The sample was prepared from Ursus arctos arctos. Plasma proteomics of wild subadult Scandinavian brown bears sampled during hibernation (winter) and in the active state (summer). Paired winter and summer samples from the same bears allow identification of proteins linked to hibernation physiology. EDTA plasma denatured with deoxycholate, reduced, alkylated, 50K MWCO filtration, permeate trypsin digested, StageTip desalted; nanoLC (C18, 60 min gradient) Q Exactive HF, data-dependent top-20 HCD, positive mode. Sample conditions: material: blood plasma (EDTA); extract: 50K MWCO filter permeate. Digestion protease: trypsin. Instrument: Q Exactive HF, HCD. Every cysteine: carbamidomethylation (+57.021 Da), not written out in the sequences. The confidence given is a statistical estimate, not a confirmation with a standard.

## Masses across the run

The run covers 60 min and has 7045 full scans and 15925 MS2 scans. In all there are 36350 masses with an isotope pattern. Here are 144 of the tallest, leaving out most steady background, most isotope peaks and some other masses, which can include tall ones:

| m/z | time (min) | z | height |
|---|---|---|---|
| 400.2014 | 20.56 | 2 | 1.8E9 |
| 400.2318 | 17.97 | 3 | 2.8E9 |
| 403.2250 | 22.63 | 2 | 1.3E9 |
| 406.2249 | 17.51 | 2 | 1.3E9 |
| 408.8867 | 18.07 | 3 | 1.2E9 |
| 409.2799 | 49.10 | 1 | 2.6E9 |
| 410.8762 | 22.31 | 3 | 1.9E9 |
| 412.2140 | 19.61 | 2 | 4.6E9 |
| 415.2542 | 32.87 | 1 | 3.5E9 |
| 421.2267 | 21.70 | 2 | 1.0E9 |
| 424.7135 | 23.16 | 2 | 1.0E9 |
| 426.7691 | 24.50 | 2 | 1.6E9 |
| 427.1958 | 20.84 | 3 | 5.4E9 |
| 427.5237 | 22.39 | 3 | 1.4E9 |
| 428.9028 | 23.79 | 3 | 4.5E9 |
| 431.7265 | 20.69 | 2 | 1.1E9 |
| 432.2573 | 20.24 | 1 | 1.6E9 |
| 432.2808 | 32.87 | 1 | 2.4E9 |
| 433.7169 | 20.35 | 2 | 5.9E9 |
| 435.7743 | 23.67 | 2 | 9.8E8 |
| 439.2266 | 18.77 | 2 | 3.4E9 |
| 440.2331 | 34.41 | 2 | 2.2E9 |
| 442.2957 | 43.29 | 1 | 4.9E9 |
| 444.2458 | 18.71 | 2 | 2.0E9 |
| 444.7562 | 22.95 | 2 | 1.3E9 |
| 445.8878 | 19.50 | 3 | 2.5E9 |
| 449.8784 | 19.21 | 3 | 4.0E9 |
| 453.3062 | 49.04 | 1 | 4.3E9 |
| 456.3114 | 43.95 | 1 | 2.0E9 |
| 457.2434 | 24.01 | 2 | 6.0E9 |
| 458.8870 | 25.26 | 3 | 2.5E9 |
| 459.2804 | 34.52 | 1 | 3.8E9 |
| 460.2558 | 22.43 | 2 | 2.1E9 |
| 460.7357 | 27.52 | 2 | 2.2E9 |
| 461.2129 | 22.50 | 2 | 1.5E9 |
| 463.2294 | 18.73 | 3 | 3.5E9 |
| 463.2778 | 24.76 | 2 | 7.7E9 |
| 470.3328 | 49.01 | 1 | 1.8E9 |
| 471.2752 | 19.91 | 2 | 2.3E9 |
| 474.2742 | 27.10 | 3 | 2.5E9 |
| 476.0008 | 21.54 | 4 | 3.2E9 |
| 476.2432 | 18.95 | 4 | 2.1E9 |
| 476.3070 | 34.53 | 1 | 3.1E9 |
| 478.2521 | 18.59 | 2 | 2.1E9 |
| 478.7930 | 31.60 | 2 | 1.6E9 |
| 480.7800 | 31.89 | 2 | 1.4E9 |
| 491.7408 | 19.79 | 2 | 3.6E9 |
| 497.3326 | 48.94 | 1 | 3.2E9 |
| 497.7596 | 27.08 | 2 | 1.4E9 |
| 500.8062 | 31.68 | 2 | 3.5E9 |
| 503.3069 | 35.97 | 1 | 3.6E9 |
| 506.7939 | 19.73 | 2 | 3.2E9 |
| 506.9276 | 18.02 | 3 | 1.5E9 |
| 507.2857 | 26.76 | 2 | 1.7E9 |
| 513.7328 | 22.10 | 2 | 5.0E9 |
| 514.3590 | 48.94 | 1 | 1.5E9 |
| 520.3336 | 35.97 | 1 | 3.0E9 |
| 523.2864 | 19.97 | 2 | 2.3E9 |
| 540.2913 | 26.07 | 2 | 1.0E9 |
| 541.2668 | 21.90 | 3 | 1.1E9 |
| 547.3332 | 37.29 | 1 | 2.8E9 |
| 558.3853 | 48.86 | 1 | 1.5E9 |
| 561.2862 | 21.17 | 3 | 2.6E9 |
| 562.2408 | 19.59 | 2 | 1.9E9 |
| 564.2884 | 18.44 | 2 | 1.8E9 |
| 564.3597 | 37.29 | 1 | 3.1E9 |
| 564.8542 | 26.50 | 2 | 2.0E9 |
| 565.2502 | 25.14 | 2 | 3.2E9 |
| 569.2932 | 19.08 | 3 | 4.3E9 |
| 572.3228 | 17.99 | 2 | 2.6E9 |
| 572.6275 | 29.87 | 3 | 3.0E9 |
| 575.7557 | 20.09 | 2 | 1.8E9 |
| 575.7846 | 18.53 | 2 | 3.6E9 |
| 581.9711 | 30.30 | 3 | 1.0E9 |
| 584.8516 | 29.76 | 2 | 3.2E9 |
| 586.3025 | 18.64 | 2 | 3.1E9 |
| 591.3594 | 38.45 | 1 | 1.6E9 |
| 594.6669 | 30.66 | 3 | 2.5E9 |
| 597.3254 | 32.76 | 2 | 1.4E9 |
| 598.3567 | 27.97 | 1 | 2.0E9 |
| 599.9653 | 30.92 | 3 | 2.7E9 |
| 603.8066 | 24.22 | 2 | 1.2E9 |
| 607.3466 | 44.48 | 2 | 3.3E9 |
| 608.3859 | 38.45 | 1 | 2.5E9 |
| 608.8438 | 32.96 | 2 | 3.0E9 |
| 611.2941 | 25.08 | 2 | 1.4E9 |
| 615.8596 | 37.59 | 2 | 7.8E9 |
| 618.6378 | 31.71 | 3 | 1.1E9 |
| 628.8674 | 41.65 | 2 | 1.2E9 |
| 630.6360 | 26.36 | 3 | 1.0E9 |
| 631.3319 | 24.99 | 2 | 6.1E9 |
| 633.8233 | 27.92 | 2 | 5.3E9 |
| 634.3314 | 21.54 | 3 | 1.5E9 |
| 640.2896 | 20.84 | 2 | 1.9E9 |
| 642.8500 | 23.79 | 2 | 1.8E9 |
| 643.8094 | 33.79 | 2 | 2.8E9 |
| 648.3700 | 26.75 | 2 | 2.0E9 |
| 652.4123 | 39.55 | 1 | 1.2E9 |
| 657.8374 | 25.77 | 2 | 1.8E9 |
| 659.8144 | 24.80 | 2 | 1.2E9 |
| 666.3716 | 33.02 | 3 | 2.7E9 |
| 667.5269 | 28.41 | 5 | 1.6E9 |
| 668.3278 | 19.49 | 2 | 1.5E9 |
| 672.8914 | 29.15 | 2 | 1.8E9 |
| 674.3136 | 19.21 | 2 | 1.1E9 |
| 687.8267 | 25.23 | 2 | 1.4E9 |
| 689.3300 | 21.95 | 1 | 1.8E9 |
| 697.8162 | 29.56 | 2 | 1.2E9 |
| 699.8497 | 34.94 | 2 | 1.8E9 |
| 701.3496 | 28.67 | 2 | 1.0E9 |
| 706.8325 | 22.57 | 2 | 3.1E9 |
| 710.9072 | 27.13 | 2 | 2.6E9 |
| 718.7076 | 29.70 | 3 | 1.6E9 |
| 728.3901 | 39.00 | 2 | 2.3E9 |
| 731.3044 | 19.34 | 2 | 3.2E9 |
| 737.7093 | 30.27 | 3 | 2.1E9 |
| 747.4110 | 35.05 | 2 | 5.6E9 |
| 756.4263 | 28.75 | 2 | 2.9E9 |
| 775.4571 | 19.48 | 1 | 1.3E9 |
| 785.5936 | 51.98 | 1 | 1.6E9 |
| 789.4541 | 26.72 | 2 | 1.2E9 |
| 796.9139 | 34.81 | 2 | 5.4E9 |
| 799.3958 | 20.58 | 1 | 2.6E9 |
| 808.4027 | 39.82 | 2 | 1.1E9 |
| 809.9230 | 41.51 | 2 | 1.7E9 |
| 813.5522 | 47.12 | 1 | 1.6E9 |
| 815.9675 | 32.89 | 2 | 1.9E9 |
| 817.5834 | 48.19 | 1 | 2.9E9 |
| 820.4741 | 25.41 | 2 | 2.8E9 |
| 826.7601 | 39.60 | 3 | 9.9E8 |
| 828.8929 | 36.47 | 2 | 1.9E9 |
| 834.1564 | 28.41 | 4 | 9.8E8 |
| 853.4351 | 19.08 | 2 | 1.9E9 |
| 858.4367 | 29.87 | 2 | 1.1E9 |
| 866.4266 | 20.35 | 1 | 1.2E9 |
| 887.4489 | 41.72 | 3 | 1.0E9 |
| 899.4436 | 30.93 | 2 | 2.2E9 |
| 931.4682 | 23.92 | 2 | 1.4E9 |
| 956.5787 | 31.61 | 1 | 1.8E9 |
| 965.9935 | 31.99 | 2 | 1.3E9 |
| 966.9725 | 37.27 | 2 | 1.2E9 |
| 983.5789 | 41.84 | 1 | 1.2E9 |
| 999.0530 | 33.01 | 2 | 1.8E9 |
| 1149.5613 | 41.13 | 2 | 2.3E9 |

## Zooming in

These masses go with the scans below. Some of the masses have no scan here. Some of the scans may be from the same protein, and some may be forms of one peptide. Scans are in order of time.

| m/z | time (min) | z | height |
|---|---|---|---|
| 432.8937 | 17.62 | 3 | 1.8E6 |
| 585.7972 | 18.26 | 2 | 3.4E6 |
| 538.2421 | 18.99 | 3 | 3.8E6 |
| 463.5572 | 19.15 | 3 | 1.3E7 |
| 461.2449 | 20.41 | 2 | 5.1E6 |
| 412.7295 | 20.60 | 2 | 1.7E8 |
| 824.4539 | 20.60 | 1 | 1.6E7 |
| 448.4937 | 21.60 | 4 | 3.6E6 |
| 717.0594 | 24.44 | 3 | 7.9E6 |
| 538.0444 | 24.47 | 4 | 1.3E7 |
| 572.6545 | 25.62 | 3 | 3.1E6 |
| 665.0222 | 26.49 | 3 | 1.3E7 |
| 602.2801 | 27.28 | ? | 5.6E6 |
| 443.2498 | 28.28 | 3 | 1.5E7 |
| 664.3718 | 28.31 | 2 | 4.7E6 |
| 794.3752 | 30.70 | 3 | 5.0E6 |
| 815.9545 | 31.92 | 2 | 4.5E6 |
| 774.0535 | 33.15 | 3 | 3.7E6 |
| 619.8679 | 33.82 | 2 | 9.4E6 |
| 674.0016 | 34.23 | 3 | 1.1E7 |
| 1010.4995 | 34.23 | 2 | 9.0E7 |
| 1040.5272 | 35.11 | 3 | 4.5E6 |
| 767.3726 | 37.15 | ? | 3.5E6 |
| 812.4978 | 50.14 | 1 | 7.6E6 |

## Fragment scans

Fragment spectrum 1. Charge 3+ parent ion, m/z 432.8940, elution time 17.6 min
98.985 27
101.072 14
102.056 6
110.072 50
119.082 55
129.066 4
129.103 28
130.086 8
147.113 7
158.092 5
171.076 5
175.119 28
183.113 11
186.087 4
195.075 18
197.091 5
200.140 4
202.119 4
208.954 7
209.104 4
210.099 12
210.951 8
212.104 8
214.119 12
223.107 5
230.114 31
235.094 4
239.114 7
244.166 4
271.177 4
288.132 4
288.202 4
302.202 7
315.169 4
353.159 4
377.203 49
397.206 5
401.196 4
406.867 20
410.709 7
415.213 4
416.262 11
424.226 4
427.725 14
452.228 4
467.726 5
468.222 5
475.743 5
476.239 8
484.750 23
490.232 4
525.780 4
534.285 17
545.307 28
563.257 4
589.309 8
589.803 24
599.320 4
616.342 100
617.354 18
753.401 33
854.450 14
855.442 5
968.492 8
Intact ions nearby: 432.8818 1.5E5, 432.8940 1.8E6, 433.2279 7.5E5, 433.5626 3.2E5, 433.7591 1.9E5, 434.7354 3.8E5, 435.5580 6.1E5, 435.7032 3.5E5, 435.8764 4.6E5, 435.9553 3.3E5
Possible sequences: {"TQVNTHAEQLR": "99%"}
Labelled peaks:
Imm-Q	101.072
Imm-E	102.056
Imm-H	110.072
y1-NH3	158.092
y1	175.119
a2	202.119
int(HA)	209.104
b2-H2O	212.104
int(VN)	214.119
b2	230.114
int(TH)	239.114
y2-NH3	271.177
y2	288.202
int(VNT)	315.169
int(NTH)	353.159
y6++	377.203
y3	416.262
y7++	427.725
int(VNTH)	452.228
y8-H2O++	475.743
y8-NH3++	476.239
y8++	484.750
y9++	534.285
y4	545.307
y10-H2O++	589.309
y10-NH3++	589.803
y5-NH3	599.320
y5	616.342
y6	753.401
y7	854.450
y8	968.492

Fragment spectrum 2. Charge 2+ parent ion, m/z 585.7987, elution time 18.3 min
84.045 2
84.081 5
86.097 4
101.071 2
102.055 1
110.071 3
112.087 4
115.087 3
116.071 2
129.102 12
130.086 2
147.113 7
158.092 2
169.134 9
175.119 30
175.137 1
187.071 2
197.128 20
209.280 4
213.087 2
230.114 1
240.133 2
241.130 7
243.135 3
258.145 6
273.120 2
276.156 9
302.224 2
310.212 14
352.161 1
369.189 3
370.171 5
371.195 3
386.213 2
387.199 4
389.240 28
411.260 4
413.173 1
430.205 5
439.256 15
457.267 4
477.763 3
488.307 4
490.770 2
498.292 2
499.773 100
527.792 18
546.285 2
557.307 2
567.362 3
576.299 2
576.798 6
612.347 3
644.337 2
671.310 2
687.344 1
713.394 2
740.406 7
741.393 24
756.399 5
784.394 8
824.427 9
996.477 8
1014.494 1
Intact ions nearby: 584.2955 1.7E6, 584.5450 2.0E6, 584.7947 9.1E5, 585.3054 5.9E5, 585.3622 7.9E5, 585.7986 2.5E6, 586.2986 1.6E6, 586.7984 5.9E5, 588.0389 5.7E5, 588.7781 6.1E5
Possible sequences: {"DTGRPSGIPDR": "75%"}
Labelled peaks:
Imm-L/I	86.097
Imm-R-NH3	112.087
y1-NH3	158.092
y1	175.119
int(SGI-H2O)	240.133
int(SGI)	258.145
y2-NH3	273.120
y3-H2O	369.189
y3-NH3	370.171
y7++	371.195
y3	387.199
b4-NH3	413.173
b4	430.205
y9++	477.763
y5	557.307
parent-H2O++	576.798
y6	644.337
b7	671.310
y7	741.393
a8	756.399
b8	784.394
b10	996.477

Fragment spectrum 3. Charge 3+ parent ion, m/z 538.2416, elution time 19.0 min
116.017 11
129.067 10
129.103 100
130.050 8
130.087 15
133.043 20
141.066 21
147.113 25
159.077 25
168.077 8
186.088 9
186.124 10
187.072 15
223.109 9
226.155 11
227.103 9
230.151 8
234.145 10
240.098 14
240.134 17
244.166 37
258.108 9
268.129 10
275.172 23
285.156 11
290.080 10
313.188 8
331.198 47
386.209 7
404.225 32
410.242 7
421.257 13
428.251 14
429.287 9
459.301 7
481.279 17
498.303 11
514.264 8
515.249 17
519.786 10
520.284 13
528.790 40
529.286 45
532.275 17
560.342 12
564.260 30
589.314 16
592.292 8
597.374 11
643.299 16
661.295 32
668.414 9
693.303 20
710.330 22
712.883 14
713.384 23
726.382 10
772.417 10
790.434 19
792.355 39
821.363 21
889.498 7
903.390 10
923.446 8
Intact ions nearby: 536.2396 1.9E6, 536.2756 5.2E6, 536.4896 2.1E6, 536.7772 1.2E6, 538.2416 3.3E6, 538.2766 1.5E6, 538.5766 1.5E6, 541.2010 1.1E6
Possible sequences: {"KGFACEQMEQEGAK": "99%"}
Labelled peaks:
y1-H2O	129.103
y1-NH3	130.087
Imm-C(cam)	133.043
y1	147.113
b2	186.124
int(EGA-H2O)	240.098
int(EGA)	258.108
y3	275.172
b4	404.225
y5-H2O	514.264
y5-NH3	515.249
y5	532.275
b5	564.260
y6-H2O	643.299
b6	693.303
y7	792.355
b7	821.363
y8-NH3	903.390

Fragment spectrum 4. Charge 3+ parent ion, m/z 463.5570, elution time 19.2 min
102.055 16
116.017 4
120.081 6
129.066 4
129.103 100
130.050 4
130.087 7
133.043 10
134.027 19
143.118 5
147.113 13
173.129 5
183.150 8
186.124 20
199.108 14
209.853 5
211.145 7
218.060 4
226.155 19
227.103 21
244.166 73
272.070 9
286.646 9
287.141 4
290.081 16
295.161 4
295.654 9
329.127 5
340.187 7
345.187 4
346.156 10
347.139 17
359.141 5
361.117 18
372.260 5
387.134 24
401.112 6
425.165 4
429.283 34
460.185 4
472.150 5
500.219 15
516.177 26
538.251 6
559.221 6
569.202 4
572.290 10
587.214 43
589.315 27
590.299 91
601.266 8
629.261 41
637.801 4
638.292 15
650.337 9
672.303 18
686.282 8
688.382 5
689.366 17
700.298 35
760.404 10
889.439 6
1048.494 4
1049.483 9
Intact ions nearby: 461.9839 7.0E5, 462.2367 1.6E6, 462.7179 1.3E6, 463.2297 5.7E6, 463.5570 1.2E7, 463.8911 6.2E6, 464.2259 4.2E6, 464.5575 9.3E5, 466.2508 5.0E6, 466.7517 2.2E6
Possible sequences: none found

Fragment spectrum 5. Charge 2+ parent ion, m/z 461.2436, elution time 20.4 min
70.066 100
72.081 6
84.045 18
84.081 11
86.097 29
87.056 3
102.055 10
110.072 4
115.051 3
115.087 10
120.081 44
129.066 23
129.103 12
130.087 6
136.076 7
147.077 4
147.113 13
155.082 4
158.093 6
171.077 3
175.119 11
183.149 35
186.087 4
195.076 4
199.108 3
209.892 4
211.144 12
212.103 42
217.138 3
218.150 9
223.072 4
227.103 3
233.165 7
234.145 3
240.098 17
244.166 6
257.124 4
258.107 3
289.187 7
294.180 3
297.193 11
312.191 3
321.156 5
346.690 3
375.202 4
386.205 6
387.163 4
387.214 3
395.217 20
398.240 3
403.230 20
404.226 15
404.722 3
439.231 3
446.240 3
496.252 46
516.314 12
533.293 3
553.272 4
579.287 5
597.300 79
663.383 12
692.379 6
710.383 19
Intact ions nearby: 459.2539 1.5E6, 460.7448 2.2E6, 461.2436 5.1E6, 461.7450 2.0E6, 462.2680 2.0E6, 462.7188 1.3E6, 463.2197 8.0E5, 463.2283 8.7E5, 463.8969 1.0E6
Possible sequences: {"GGPLTGTYR": "99%"}
Labelled peaks:
Imm-P	70.066
Imm-L/I	86.097
a2	87.056
b2	115.051
Imm-Y	136.076
int(GP)	155.082
y1-NH3	158.093
y1	175.119
int(PL-CO)	183.149
int(PL)	211.144
b3	212.103
int(PLT-H2O)	294.180
int(PLT)	312.191
y2-NH3	321.156
y6-H2O++	346.690
y7-H2O++	395.217
y7++	404.226
y3	439.231
y4	496.252
y5-H2O	579.287
y5	597.300
y6-H2O	692.379
y6	710.383

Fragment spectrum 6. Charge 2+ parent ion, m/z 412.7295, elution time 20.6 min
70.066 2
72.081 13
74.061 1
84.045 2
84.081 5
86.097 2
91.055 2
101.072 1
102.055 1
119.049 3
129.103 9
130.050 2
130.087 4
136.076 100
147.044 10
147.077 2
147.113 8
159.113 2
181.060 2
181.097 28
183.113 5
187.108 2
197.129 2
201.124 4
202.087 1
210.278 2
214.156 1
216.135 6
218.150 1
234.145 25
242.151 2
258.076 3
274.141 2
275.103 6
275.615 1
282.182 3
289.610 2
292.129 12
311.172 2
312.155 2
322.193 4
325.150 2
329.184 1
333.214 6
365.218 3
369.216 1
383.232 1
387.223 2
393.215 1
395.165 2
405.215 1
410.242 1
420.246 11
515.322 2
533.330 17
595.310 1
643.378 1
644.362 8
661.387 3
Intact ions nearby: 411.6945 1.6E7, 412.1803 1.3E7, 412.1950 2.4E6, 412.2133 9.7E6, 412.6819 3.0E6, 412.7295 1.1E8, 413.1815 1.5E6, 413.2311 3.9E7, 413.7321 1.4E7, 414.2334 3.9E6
Possible sequences: {"YQLSVSK": "99%"}
Labelled peaks:
Imm-V	72.081
Imm-Q-NH3	84.045
Imm-K-NH3	84.081
Imm-L/I	86.097
Imm-Q	101.072
y1-H2O	129.103
y1-NH3	130.087
Imm-Y	136.076
y1	147.113
int(SV-CO)	159.113
int(LS-H2O)	183.113
int(SV)	187.108
int(LS)	201.124
int(QL-CO)	214.156
y2-H2O	216.135
y2	234.145
int(QL)	242.151
int(SVS)	274.141
b2-NH3	275.103
b2	292.129
int(QLS-H2O)	311.172
y6-H2O++	322.193
int(QLS)	329.184
y3	333.214
int(LSVS)	387.223
b3	405.215
y4	420.246
y5-H2O	515.322
y5	533.330
y6-H2O	643.378
y6-NH3	644.362
y6	661.387

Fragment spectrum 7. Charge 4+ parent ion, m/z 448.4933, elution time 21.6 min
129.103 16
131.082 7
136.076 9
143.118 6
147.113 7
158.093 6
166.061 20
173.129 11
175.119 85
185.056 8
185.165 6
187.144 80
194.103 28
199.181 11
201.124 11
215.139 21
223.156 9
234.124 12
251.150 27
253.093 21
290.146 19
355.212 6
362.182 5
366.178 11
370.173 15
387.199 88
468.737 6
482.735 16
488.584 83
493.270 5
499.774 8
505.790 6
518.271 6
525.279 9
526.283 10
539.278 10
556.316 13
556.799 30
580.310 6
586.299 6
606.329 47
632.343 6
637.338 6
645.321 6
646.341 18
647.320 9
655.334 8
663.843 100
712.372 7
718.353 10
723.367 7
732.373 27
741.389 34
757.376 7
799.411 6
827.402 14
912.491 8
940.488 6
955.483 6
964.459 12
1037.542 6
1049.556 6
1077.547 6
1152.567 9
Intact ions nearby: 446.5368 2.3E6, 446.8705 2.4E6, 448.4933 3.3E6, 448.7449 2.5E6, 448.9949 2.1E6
Possible sequences: {"TLIHDVNTRPSGIPDR": "75%"}
Labelled peaks:
y1-NH3	158.093
y1	175.119
a2	187.144
y3++	194.103
b2	215.139
int(IH-CO)	223.156
int(IH)	251.150
int(HD)	253.093
y2	290.146
int(TRP)	355.212
int(IHD)	366.178
y3-NH3	370.173
y3	387.199
y13+++	488.584
y9++	499.774
y14+++	526.283
y10++	556.799
b5	580.310
y11++	606.329
b12-H2O++	637.338
b12++	646.341
y12-NH3++	655.334
y12++	663.843
y13++	732.373
y7	741.389

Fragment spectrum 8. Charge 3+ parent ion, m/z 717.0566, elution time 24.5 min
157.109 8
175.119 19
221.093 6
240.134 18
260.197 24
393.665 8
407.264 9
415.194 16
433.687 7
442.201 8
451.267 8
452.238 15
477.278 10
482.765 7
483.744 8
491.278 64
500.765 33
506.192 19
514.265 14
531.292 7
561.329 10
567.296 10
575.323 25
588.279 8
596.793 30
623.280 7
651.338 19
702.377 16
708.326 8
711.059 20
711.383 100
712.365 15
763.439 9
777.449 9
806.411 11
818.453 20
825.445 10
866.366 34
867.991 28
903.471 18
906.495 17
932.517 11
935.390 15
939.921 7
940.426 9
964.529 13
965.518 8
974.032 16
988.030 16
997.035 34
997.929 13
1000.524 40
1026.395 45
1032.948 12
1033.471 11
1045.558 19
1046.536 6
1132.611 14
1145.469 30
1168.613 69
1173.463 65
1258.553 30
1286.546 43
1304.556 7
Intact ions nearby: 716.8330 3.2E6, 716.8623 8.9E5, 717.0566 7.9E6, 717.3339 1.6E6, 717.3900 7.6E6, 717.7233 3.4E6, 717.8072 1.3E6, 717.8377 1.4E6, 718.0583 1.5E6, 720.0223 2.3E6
Possible sequences: {"REEVPTLRPAPPPISGGGYR": "99%"}
Labelled peaks:
y1-H2O	157.109
y1	175.119
int(GY)	221.093
b3	415.194
y9++	452.238
b8-NH3++	482.765
b8++	491.278
y10++	500.765
b4	514.265
b9-NH3++	531.292
b10++	575.323
parent-H2O+++	711.059
parent-NH3+++	711.383
b6	712.365
b14++	777.449
y8	806.411
y16++	818.453
b7	825.445
y17++	867.991
y9	903.471
b18++	906.495
y18++	932.517
b8-NH3	964.529
b19++	988.030
y19++	997.035
y10	1000.524
b10-NH3	1132.611
y12	1168.613

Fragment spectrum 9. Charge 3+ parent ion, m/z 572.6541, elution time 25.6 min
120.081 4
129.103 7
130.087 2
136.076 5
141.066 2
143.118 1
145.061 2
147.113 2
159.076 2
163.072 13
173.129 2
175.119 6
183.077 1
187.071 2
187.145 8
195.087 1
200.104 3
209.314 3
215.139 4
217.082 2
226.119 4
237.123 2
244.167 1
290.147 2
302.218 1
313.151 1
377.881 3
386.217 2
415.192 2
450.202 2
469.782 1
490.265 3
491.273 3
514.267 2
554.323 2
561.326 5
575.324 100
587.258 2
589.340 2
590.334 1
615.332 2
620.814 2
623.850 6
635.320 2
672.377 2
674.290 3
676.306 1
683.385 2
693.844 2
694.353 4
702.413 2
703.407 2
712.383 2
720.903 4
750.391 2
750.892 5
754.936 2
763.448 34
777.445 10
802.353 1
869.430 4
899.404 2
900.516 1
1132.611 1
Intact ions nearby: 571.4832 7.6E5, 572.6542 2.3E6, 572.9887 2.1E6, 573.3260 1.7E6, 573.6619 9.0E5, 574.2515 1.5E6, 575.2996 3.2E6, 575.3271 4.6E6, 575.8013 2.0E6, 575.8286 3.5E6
Against scan 8, this peptide measures about 433.21 Da lighter. Recurring here: scan 8's b3, b4, b8++, b10++ and b14++.
Possible sequences: {"REEVPTLRPAPPPISG": "99%"}
Labelled peaks:
y2-H2O	145.061
y2	163.072
int(TL-CO)	187.145
int(TL)	215.139
b3	415.192
b8++	491.273
b4	514.267
b10++	575.324
b11-NH3++	615.332
b11++	623.850
b12++	672.377
b6-H2O	694.353
b13-NH3++	712.383
b13++	720.903
b14++	777.445
b10-NH3	1132.611

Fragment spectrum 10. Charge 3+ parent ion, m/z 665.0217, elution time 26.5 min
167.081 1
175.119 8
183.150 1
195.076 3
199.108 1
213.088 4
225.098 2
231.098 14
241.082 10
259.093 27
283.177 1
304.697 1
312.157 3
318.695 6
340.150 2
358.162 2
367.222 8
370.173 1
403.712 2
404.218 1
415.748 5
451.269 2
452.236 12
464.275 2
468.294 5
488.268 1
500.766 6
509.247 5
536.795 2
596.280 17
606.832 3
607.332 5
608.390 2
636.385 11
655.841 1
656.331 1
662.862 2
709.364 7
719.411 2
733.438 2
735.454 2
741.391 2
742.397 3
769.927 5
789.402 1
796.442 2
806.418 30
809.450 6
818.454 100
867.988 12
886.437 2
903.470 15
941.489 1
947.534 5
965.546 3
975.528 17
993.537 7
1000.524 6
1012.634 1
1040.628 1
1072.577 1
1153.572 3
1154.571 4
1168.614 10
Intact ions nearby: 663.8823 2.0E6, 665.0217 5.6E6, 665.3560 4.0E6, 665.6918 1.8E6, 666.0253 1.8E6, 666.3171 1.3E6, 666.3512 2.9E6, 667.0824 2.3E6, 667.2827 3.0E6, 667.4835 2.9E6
Compared with scan 8, the neutral mass is about 156.10 Da lighter. Shared peaks include scan 8's y8, y9, y9++, y10, y10++, y12, y16++ and y17++. Moved by the same mass: that scan's b3 to 259.093 (b2 here), b4 to 358.162 (b3 here).
Possible sequences: {"EEVPTLRPAPPPISGGGYR": "99%"}
Labelled peaks:
y1	175.119
int(PT)	199.108
a2	231.098
b2-H2O	241.082
b2	259.093
b3-H2O	340.150
b3	358.162
y8++	403.712
b7-H2O++	404.218
y9++	452.236
int(PTLR)	468.294
b9-H2O++	488.268
y10++	500.766
y5	509.247
b10-H2O++	536.795
y6	596.280
int(PTLRPA)	636.385
y13++	662.862
y7	709.364
y15++	769.927
y8	806.418
y16-H2O++	809.450
y16++	818.454
y17++	867.988
y9-NH3	886.437
y9	903.470
a9	965.546
b9-H2O	975.528
b9	993.537
y10	1000.524
b10-H2O	1072.577
y12	1168.614

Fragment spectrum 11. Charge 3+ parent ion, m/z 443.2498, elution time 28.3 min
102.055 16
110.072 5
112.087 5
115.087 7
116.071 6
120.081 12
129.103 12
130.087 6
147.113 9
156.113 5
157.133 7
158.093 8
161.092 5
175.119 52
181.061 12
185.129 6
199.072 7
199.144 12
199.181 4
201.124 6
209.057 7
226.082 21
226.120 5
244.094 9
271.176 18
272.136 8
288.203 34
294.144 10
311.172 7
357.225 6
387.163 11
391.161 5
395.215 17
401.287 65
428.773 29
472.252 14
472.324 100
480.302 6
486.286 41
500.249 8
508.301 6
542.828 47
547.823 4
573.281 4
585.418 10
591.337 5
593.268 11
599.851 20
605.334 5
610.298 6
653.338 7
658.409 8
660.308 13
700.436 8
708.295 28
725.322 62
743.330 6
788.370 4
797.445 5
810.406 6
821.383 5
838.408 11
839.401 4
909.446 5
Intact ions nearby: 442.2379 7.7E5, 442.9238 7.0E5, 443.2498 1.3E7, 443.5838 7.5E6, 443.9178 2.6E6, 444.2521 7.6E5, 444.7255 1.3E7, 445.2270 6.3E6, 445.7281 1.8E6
Possible sequences: {"ENLDRDIALLR": "99%"}
Labelled peaks:
a1	102.055
Imm-R-NH3	112.087
int(IA-CO)	157.133
y1-NH3	158.093
y1	175.119
int(IA)	185.129
b2-H2O	226.082
b2	244.094
y2-NH3	271.176
int(DR)	272.136
y2	288.203
int(DRD)	387.163
y3	401.287
y7++	428.773
y4	472.324
y8++	486.286
int(LDRD)	500.249
y9++	542.828
y10-NH3++	591.337
y10++	599.851
b5-H2O	610.298
y6	700.436
b6-H2O	725.322
b6	743.330
b7-H2O	838.408
b8-H2O	909.446

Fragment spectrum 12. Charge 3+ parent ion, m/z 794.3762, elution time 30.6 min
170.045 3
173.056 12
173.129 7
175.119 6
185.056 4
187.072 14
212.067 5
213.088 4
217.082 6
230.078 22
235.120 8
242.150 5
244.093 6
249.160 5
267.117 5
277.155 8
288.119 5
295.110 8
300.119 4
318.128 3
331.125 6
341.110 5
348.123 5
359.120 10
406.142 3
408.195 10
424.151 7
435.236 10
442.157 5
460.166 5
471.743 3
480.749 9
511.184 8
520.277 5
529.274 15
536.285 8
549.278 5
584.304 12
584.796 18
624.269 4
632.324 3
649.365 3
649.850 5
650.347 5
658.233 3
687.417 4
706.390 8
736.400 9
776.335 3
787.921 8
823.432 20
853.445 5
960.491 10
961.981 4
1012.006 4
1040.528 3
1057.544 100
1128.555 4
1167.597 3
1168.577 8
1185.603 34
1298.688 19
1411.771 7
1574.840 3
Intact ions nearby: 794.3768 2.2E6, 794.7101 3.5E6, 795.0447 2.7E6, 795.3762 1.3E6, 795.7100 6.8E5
Possible sequences: {"N(+0.98)GGETSEMYLIQPHSSITPYR": "98%"}
Labelled peaks:
b2	173.056
y1	175.119
int(GE)	187.072
b3-H2O	212.067
int(SE)	217.082
b3	230.078
int(PH)	235.120
int(IQ)	242.150
int(GGE)	244.093
int(YL-CO)	249.160
int(MY-CO)	267.117
int(YL)	277.155
int(GET)	288.119
int(MY)	295.110
int(ETS-H2O)	300.119
int(ETS)	318.128
a4	331.125
b4-H2O	341.110
int(SEM)	348.123
b4	359.120
int(EMY-H2O)	406.142
int(MYL)	408.195
int(EMY)	424.151
y3	435.236
b5-H2O	442.157
b5	460.166
y8-H2O++	471.743
y8++	480.749
int(SEMY)	511.184
y9++	529.274
y4	536.285
y10-H2O++	584.304
y10-NH3++	584.796
y5	649.365
y11++	649.850
y11++ M+1	650.347
b7-H2O	658.233
y12++	706.390
y6	736.400
y13++	787.921
y7	823.432
y14++	853.445
y8	960.491
y17++	1012.006
y9	1057.544
y10-H2O	1167.597
y10-NH3	1168.577
y10	1185.603
y11	1298.688
y12	1411.771
y13	1574.840

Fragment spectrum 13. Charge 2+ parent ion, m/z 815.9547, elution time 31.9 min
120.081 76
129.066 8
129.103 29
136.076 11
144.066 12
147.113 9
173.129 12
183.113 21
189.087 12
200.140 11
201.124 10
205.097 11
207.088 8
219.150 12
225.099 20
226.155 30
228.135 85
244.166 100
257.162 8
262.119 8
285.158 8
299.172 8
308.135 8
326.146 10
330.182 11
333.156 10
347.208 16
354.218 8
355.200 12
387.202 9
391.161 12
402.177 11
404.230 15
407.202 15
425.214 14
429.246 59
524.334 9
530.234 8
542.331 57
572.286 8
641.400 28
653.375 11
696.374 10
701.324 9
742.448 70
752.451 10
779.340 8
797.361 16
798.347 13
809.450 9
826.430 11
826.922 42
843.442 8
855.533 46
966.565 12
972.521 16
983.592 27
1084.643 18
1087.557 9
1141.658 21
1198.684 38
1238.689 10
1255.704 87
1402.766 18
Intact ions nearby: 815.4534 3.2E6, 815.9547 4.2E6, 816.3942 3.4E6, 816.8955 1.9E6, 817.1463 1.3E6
Possible sequences: {"LNFGDDIPSALRIAK via the M+1 peak": "90%"}
Labelled peaks:
Imm-F	120.081
y1-H2O	129.103
y1	147.113
a2	200.140
y2-NH3	201.124
b2	228.135
a3	347.208
y10++	542.331
y11	1198.684
y12	1255.704
y13	1402.766

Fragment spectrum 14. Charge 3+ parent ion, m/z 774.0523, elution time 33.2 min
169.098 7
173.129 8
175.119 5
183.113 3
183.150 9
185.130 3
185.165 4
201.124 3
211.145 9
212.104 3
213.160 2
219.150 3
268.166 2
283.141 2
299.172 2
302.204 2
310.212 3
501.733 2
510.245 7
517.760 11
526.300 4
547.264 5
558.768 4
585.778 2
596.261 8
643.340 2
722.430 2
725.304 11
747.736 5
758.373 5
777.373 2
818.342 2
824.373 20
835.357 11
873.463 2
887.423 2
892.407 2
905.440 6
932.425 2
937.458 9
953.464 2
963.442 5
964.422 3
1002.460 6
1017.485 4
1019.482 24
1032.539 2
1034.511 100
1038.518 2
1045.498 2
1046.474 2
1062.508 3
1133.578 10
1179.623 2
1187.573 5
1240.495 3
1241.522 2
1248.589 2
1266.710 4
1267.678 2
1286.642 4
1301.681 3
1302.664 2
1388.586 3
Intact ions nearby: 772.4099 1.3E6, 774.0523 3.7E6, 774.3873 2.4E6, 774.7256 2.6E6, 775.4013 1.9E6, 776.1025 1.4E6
Possible sequences: {"ALSKDQDFNPAVPLVENFCR": "99%"}
Labelled peaks:
int(PA)	169.098
int(LS-CO)	173.129
y1	175.119
int(LS-H2O)	183.113
int(PL-CO)	183.150
b2	185.130
int(LV-CO)	185.165
int(LS)	201.124
int(PL)	211.145
int(NP)	212.104
int(LV)	213.160
int(PAV)	268.166
int(NPA)	283.141
int(VPL)	310.212
b9-NH3++	501.733
b9++	510.245
y8++	517.760
b10++	558.768
b11-NH3++	585.778
y4	596.261
b6	643.340
y5	725.304
b7	758.373
y6	824.373
b8-H2O	887.423
b8	905.440
y7	937.458
b9-NH3	1002.460
y8-NH3	1017.485
b9	1019.482
y8	1034.511
y9	1133.578
b11	1187.573
b12	1286.642
y11	1301.681

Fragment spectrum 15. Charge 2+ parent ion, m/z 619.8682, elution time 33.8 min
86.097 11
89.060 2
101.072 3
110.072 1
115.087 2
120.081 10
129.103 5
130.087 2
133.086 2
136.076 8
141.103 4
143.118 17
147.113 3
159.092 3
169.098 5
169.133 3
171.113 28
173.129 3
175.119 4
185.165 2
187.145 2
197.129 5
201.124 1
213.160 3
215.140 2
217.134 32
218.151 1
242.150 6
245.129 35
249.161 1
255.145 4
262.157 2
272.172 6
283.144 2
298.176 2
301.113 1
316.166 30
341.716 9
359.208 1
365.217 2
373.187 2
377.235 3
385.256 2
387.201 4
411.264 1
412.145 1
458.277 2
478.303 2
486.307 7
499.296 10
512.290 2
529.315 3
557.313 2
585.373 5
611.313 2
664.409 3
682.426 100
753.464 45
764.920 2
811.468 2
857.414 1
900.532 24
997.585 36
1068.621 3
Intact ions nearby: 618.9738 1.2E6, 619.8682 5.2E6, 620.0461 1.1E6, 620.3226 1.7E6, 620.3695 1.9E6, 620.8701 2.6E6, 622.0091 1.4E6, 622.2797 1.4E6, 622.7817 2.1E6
Possible sequences: {"GLAPFAPVTLPR": "99%"}
Labelled peaks:
Imm-L/I	86.097
Imm-F	120.081
int(AP-CO)	141.103
a2	143.118
int(AP)	169.098
int(PV-CO)	169.133
b2	171.113
int(VT-CO)	173.129
y1	175.119
int(TL-CO)	187.145
int(PV)	197.129
int(VT)	201.124
int(TL)	215.140
int(PF-CO)	217.134
b3	242.150
int(PF)	245.129
y2-NH3	255.145
y2	272.172
int(PVT)	298.176
int(APF)	316.166
y6++	341.716
y7++	377.235
y3	385.256
int(APFA)	387.201
int(PVTL)	411.264
y4	486.307
y9++	499.296
int(PFAPV)	512.290
a6	529.315
b6	557.313
y5	585.373
y6-H2O	664.409
y6	682.426
y7	753.464
y8	900.532
y9	997.585
y10	1068.621
Probably mixed in: QDGQFSVLFAK (2+, m/z 620.32): y1 147.113, y2 218.151, b3 301.113, y3 365.217, y4 478.303, y7 811.468

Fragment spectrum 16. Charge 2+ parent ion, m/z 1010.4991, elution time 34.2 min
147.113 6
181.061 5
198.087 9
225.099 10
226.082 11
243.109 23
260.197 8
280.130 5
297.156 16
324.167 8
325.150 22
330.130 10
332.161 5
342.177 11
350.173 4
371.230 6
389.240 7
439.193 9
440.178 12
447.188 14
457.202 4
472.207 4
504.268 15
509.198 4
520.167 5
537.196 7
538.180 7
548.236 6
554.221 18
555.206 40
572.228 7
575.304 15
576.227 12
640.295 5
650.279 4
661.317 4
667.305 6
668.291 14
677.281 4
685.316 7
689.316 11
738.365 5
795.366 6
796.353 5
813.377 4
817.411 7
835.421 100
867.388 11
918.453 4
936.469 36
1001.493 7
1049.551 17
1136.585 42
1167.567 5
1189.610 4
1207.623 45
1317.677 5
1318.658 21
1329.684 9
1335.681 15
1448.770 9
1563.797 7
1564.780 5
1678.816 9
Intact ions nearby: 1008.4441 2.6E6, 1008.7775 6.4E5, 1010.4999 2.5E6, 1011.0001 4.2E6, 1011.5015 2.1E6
Possible sequences: {"QNVDDLQASLTPYADELK": "99%"}
Labelled peaks:
y1	147.113
b2-H2O	225.099
b2-NH3	226.082
b2	243.109
y2	260.197
b3-H2O	324.167
b3-NH3	325.150
int(VDD)	330.130
int(PYA)	332.161
b3	342.177
y3-H2O	371.230
y3	389.240
b4-H2O	439.193
b4-NH3	440.178
int(PYAD)	447.188
b4	457.202
int(DDLQ)	472.207
y4	504.268
b5-H2O	554.221
b5-NH3	555.206
b5	572.228
y5	575.304
int(PYADE)	576.227
b6-H2O	667.305
b6-NH3	668.291
b6	685.316
int(PYADEL)	689.316
y6	738.365
b7-H2O	795.366
b7-NH3	796.353
b7	813.377
y7-H2O	817.411
y7	835.421
b8-NH3	867.388
y8-H2O	918.453
y8	936.469
parent-H2O++	1001.493
y9	1049.551
y10	1136.585
b11-H2O	1167.567
y11-H2O	1189.610
y11	1207.623
y12-H2O	1317.677
y12-NH3	1318.658
y12	1335.681
y13	1448.770
y14	1563.797
y15	1678.816

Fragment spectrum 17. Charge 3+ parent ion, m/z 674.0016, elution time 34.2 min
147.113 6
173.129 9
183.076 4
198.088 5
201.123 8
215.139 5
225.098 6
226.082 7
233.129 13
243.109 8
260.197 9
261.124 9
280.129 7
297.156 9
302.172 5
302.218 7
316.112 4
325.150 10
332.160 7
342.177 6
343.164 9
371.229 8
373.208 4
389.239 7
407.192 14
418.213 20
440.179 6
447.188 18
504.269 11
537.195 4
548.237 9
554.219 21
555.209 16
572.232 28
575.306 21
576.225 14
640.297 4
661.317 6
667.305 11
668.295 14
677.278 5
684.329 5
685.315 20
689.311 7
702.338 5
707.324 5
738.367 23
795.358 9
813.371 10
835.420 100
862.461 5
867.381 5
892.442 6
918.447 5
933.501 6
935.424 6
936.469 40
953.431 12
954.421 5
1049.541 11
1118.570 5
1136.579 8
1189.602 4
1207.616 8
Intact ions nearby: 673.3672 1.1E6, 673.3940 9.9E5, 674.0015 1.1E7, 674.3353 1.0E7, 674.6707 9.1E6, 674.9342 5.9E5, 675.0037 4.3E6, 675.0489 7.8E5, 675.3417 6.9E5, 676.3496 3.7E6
Same neutral mass as scan 16, at another charge and at about the same time. Shared peaks include scan 16's y4, y5, y6, y7, y8, y9, y10 and y11.
Possible sequences: {"QNVDDLQASLTPYADELK": "99%"}
Labelled peaks:
y1	147.113
int(SL-CO)	173.129
int(SL)	201.123
int(LT)	215.139
b2-H2O	225.098
b2-NH3	226.082
int(PY-CO)	233.129
b2	243.109
y2	260.197
int(PY)	261.124
int(SLT)	302.172
int(ADE)	316.112
b3-NH3	325.150
int(PYA)	332.160
b3	342.177
y3-H2O	371.229
int(ASLT)	373.208
y3	389.239
y7++	418.213
b4-NH3	440.179
int(PYAD)	447.188
y4	504.269
b5-H2O	554.219
b5-NH3	555.209
b5	572.232
y5	575.306
b6-H2O	667.305
b6-NH3	668.295
b6	685.315
int(PYADEL)	689.311
y6	738.367
b7-H2O	795.358
b7	813.371
y7	835.420
b8-NH3	867.381
y8-H2O	918.447
y8	936.469
b9-H2O	953.431
b9-NH3	954.421
y9	1049.541
y10-H2O	1118.570
y10	1136.579
y11-H2O	1189.602
y11	1207.616

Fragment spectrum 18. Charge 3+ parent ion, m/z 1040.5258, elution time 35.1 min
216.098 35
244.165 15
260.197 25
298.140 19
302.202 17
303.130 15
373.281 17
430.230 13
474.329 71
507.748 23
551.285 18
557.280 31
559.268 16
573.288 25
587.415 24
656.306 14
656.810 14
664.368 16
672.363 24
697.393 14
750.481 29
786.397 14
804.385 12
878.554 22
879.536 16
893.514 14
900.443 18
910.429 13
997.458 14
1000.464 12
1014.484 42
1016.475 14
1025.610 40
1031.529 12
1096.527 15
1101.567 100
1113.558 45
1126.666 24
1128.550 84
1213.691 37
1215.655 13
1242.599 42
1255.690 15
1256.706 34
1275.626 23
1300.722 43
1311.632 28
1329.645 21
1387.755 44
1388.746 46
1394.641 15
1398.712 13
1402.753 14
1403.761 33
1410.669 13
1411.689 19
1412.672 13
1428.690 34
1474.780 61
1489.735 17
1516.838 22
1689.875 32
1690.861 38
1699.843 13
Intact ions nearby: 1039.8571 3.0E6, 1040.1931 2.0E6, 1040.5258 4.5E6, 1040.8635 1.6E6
Possible sequences: {"KSVDELNNNVESVSQSSSSTFQYITLLK via the M+2 peak": "95%"}
Labelled peaks:
int(SQ)	216.098
y2	260.197
int(SQS)	303.130
y3	373.281
b4	430.230
y4	474.329
b9++	507.748
b10++	557.280
b5	559.268
y5	587.415
b12-H2O++	656.306
b12-NH3++	656.810
b6	672.363
y6	750.481
b7	786.397
b8	900.443
b9-NH3	997.458
b9	1014.484
y8	1025.610
b10-NH3	1096.527
b10	1113.558
y9	1126.666
y10	1213.691
b11	1242.599
y11	1300.722
b12-H2O	1311.632
b12	1329.645
y12	1387.755
b13-H2O	1410.669
b13-NH3	1411.689
b13	1428.690
y13	1474.780
y15	1689.875

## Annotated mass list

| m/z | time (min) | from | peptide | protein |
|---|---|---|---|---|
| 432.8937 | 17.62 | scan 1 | TQVNTHAEQLR | APOA1 |
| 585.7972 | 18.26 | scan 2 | DTGRPSGIPDR (uncertain) | - |
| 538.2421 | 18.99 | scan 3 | KGFACEQMEQEGAK | C8A |
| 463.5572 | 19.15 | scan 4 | no label | - |
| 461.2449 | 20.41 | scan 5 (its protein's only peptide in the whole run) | GGPLTGTYR | CA2 (rests on one peptide) |
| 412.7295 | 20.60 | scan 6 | YQLSVSK | FGB |
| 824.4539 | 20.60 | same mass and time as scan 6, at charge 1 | YQLSVSK | FGB |
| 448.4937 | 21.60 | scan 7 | TLIHDVNTRPSGIPDR (uncertain) | - |
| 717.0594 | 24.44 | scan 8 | REEVPTLRPAPPPISGGGYR | FGB |
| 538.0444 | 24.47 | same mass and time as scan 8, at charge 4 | REEVPTLRPAPPPISGGGYR | FGB |
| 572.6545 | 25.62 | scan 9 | REEVPTLRPAPPPISG | FGB |
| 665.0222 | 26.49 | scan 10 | EEVPTLRPAPPPISGGGYR | FGB |
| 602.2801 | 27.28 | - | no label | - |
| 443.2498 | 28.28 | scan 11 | ENLDRDIALLR | Prothrombin (A0A8M1GH29) |
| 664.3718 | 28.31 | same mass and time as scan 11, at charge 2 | ENLDRDIALLR | Prothrombin (A0A8M1GH29) |
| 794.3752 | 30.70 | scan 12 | N(+0.98)GGETSEMYLIQPHSSITPYR | FGB |
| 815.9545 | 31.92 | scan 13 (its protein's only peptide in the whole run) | LNFGDDIPSALRIAK via the M+1 peak | STUB1 (rests on one peptide) |
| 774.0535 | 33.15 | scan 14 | ALSKDQDFNPAVPLVENFCR | Prothrombin (A0A8M1GH29) |
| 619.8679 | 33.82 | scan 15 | GLAPFAPVTLPR | AGT |
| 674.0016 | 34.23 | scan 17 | QNVDDLQASLTPYADELK | APOA1 |
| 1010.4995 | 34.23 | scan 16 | QNVDDLQASLTPYADELK | APOA1 |
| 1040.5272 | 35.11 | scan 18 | KSVDELNNNVESVSQSSSSTFQYITLLK via the M+2 peak | FGB |
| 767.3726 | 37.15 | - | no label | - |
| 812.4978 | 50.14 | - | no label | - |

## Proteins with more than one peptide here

- Scans 1, 16 and 17: 2 peptides of Apolipoprotein A-I (APOA1, A0A452T8S8, Ursus maritimus). These scans cover residues 177-187 and 203-220 of its 272 residues.
- Scans 6, 8, 9, 10, 12 and 18: 6 peptides of Fibrinogen beta chain (FGB, A0A8M1FDK5, Ursus maritimus). These scans cover residues 134-153, 206-233, 328-348 and 449-455 of its 572 residues.
- Scans 11 and 14: 2 peptides of Prothrombin (F2, A0A8M1GH29, Ursus maritimus). These scans cover residues 246-265 and 458-468 of its 623 residues.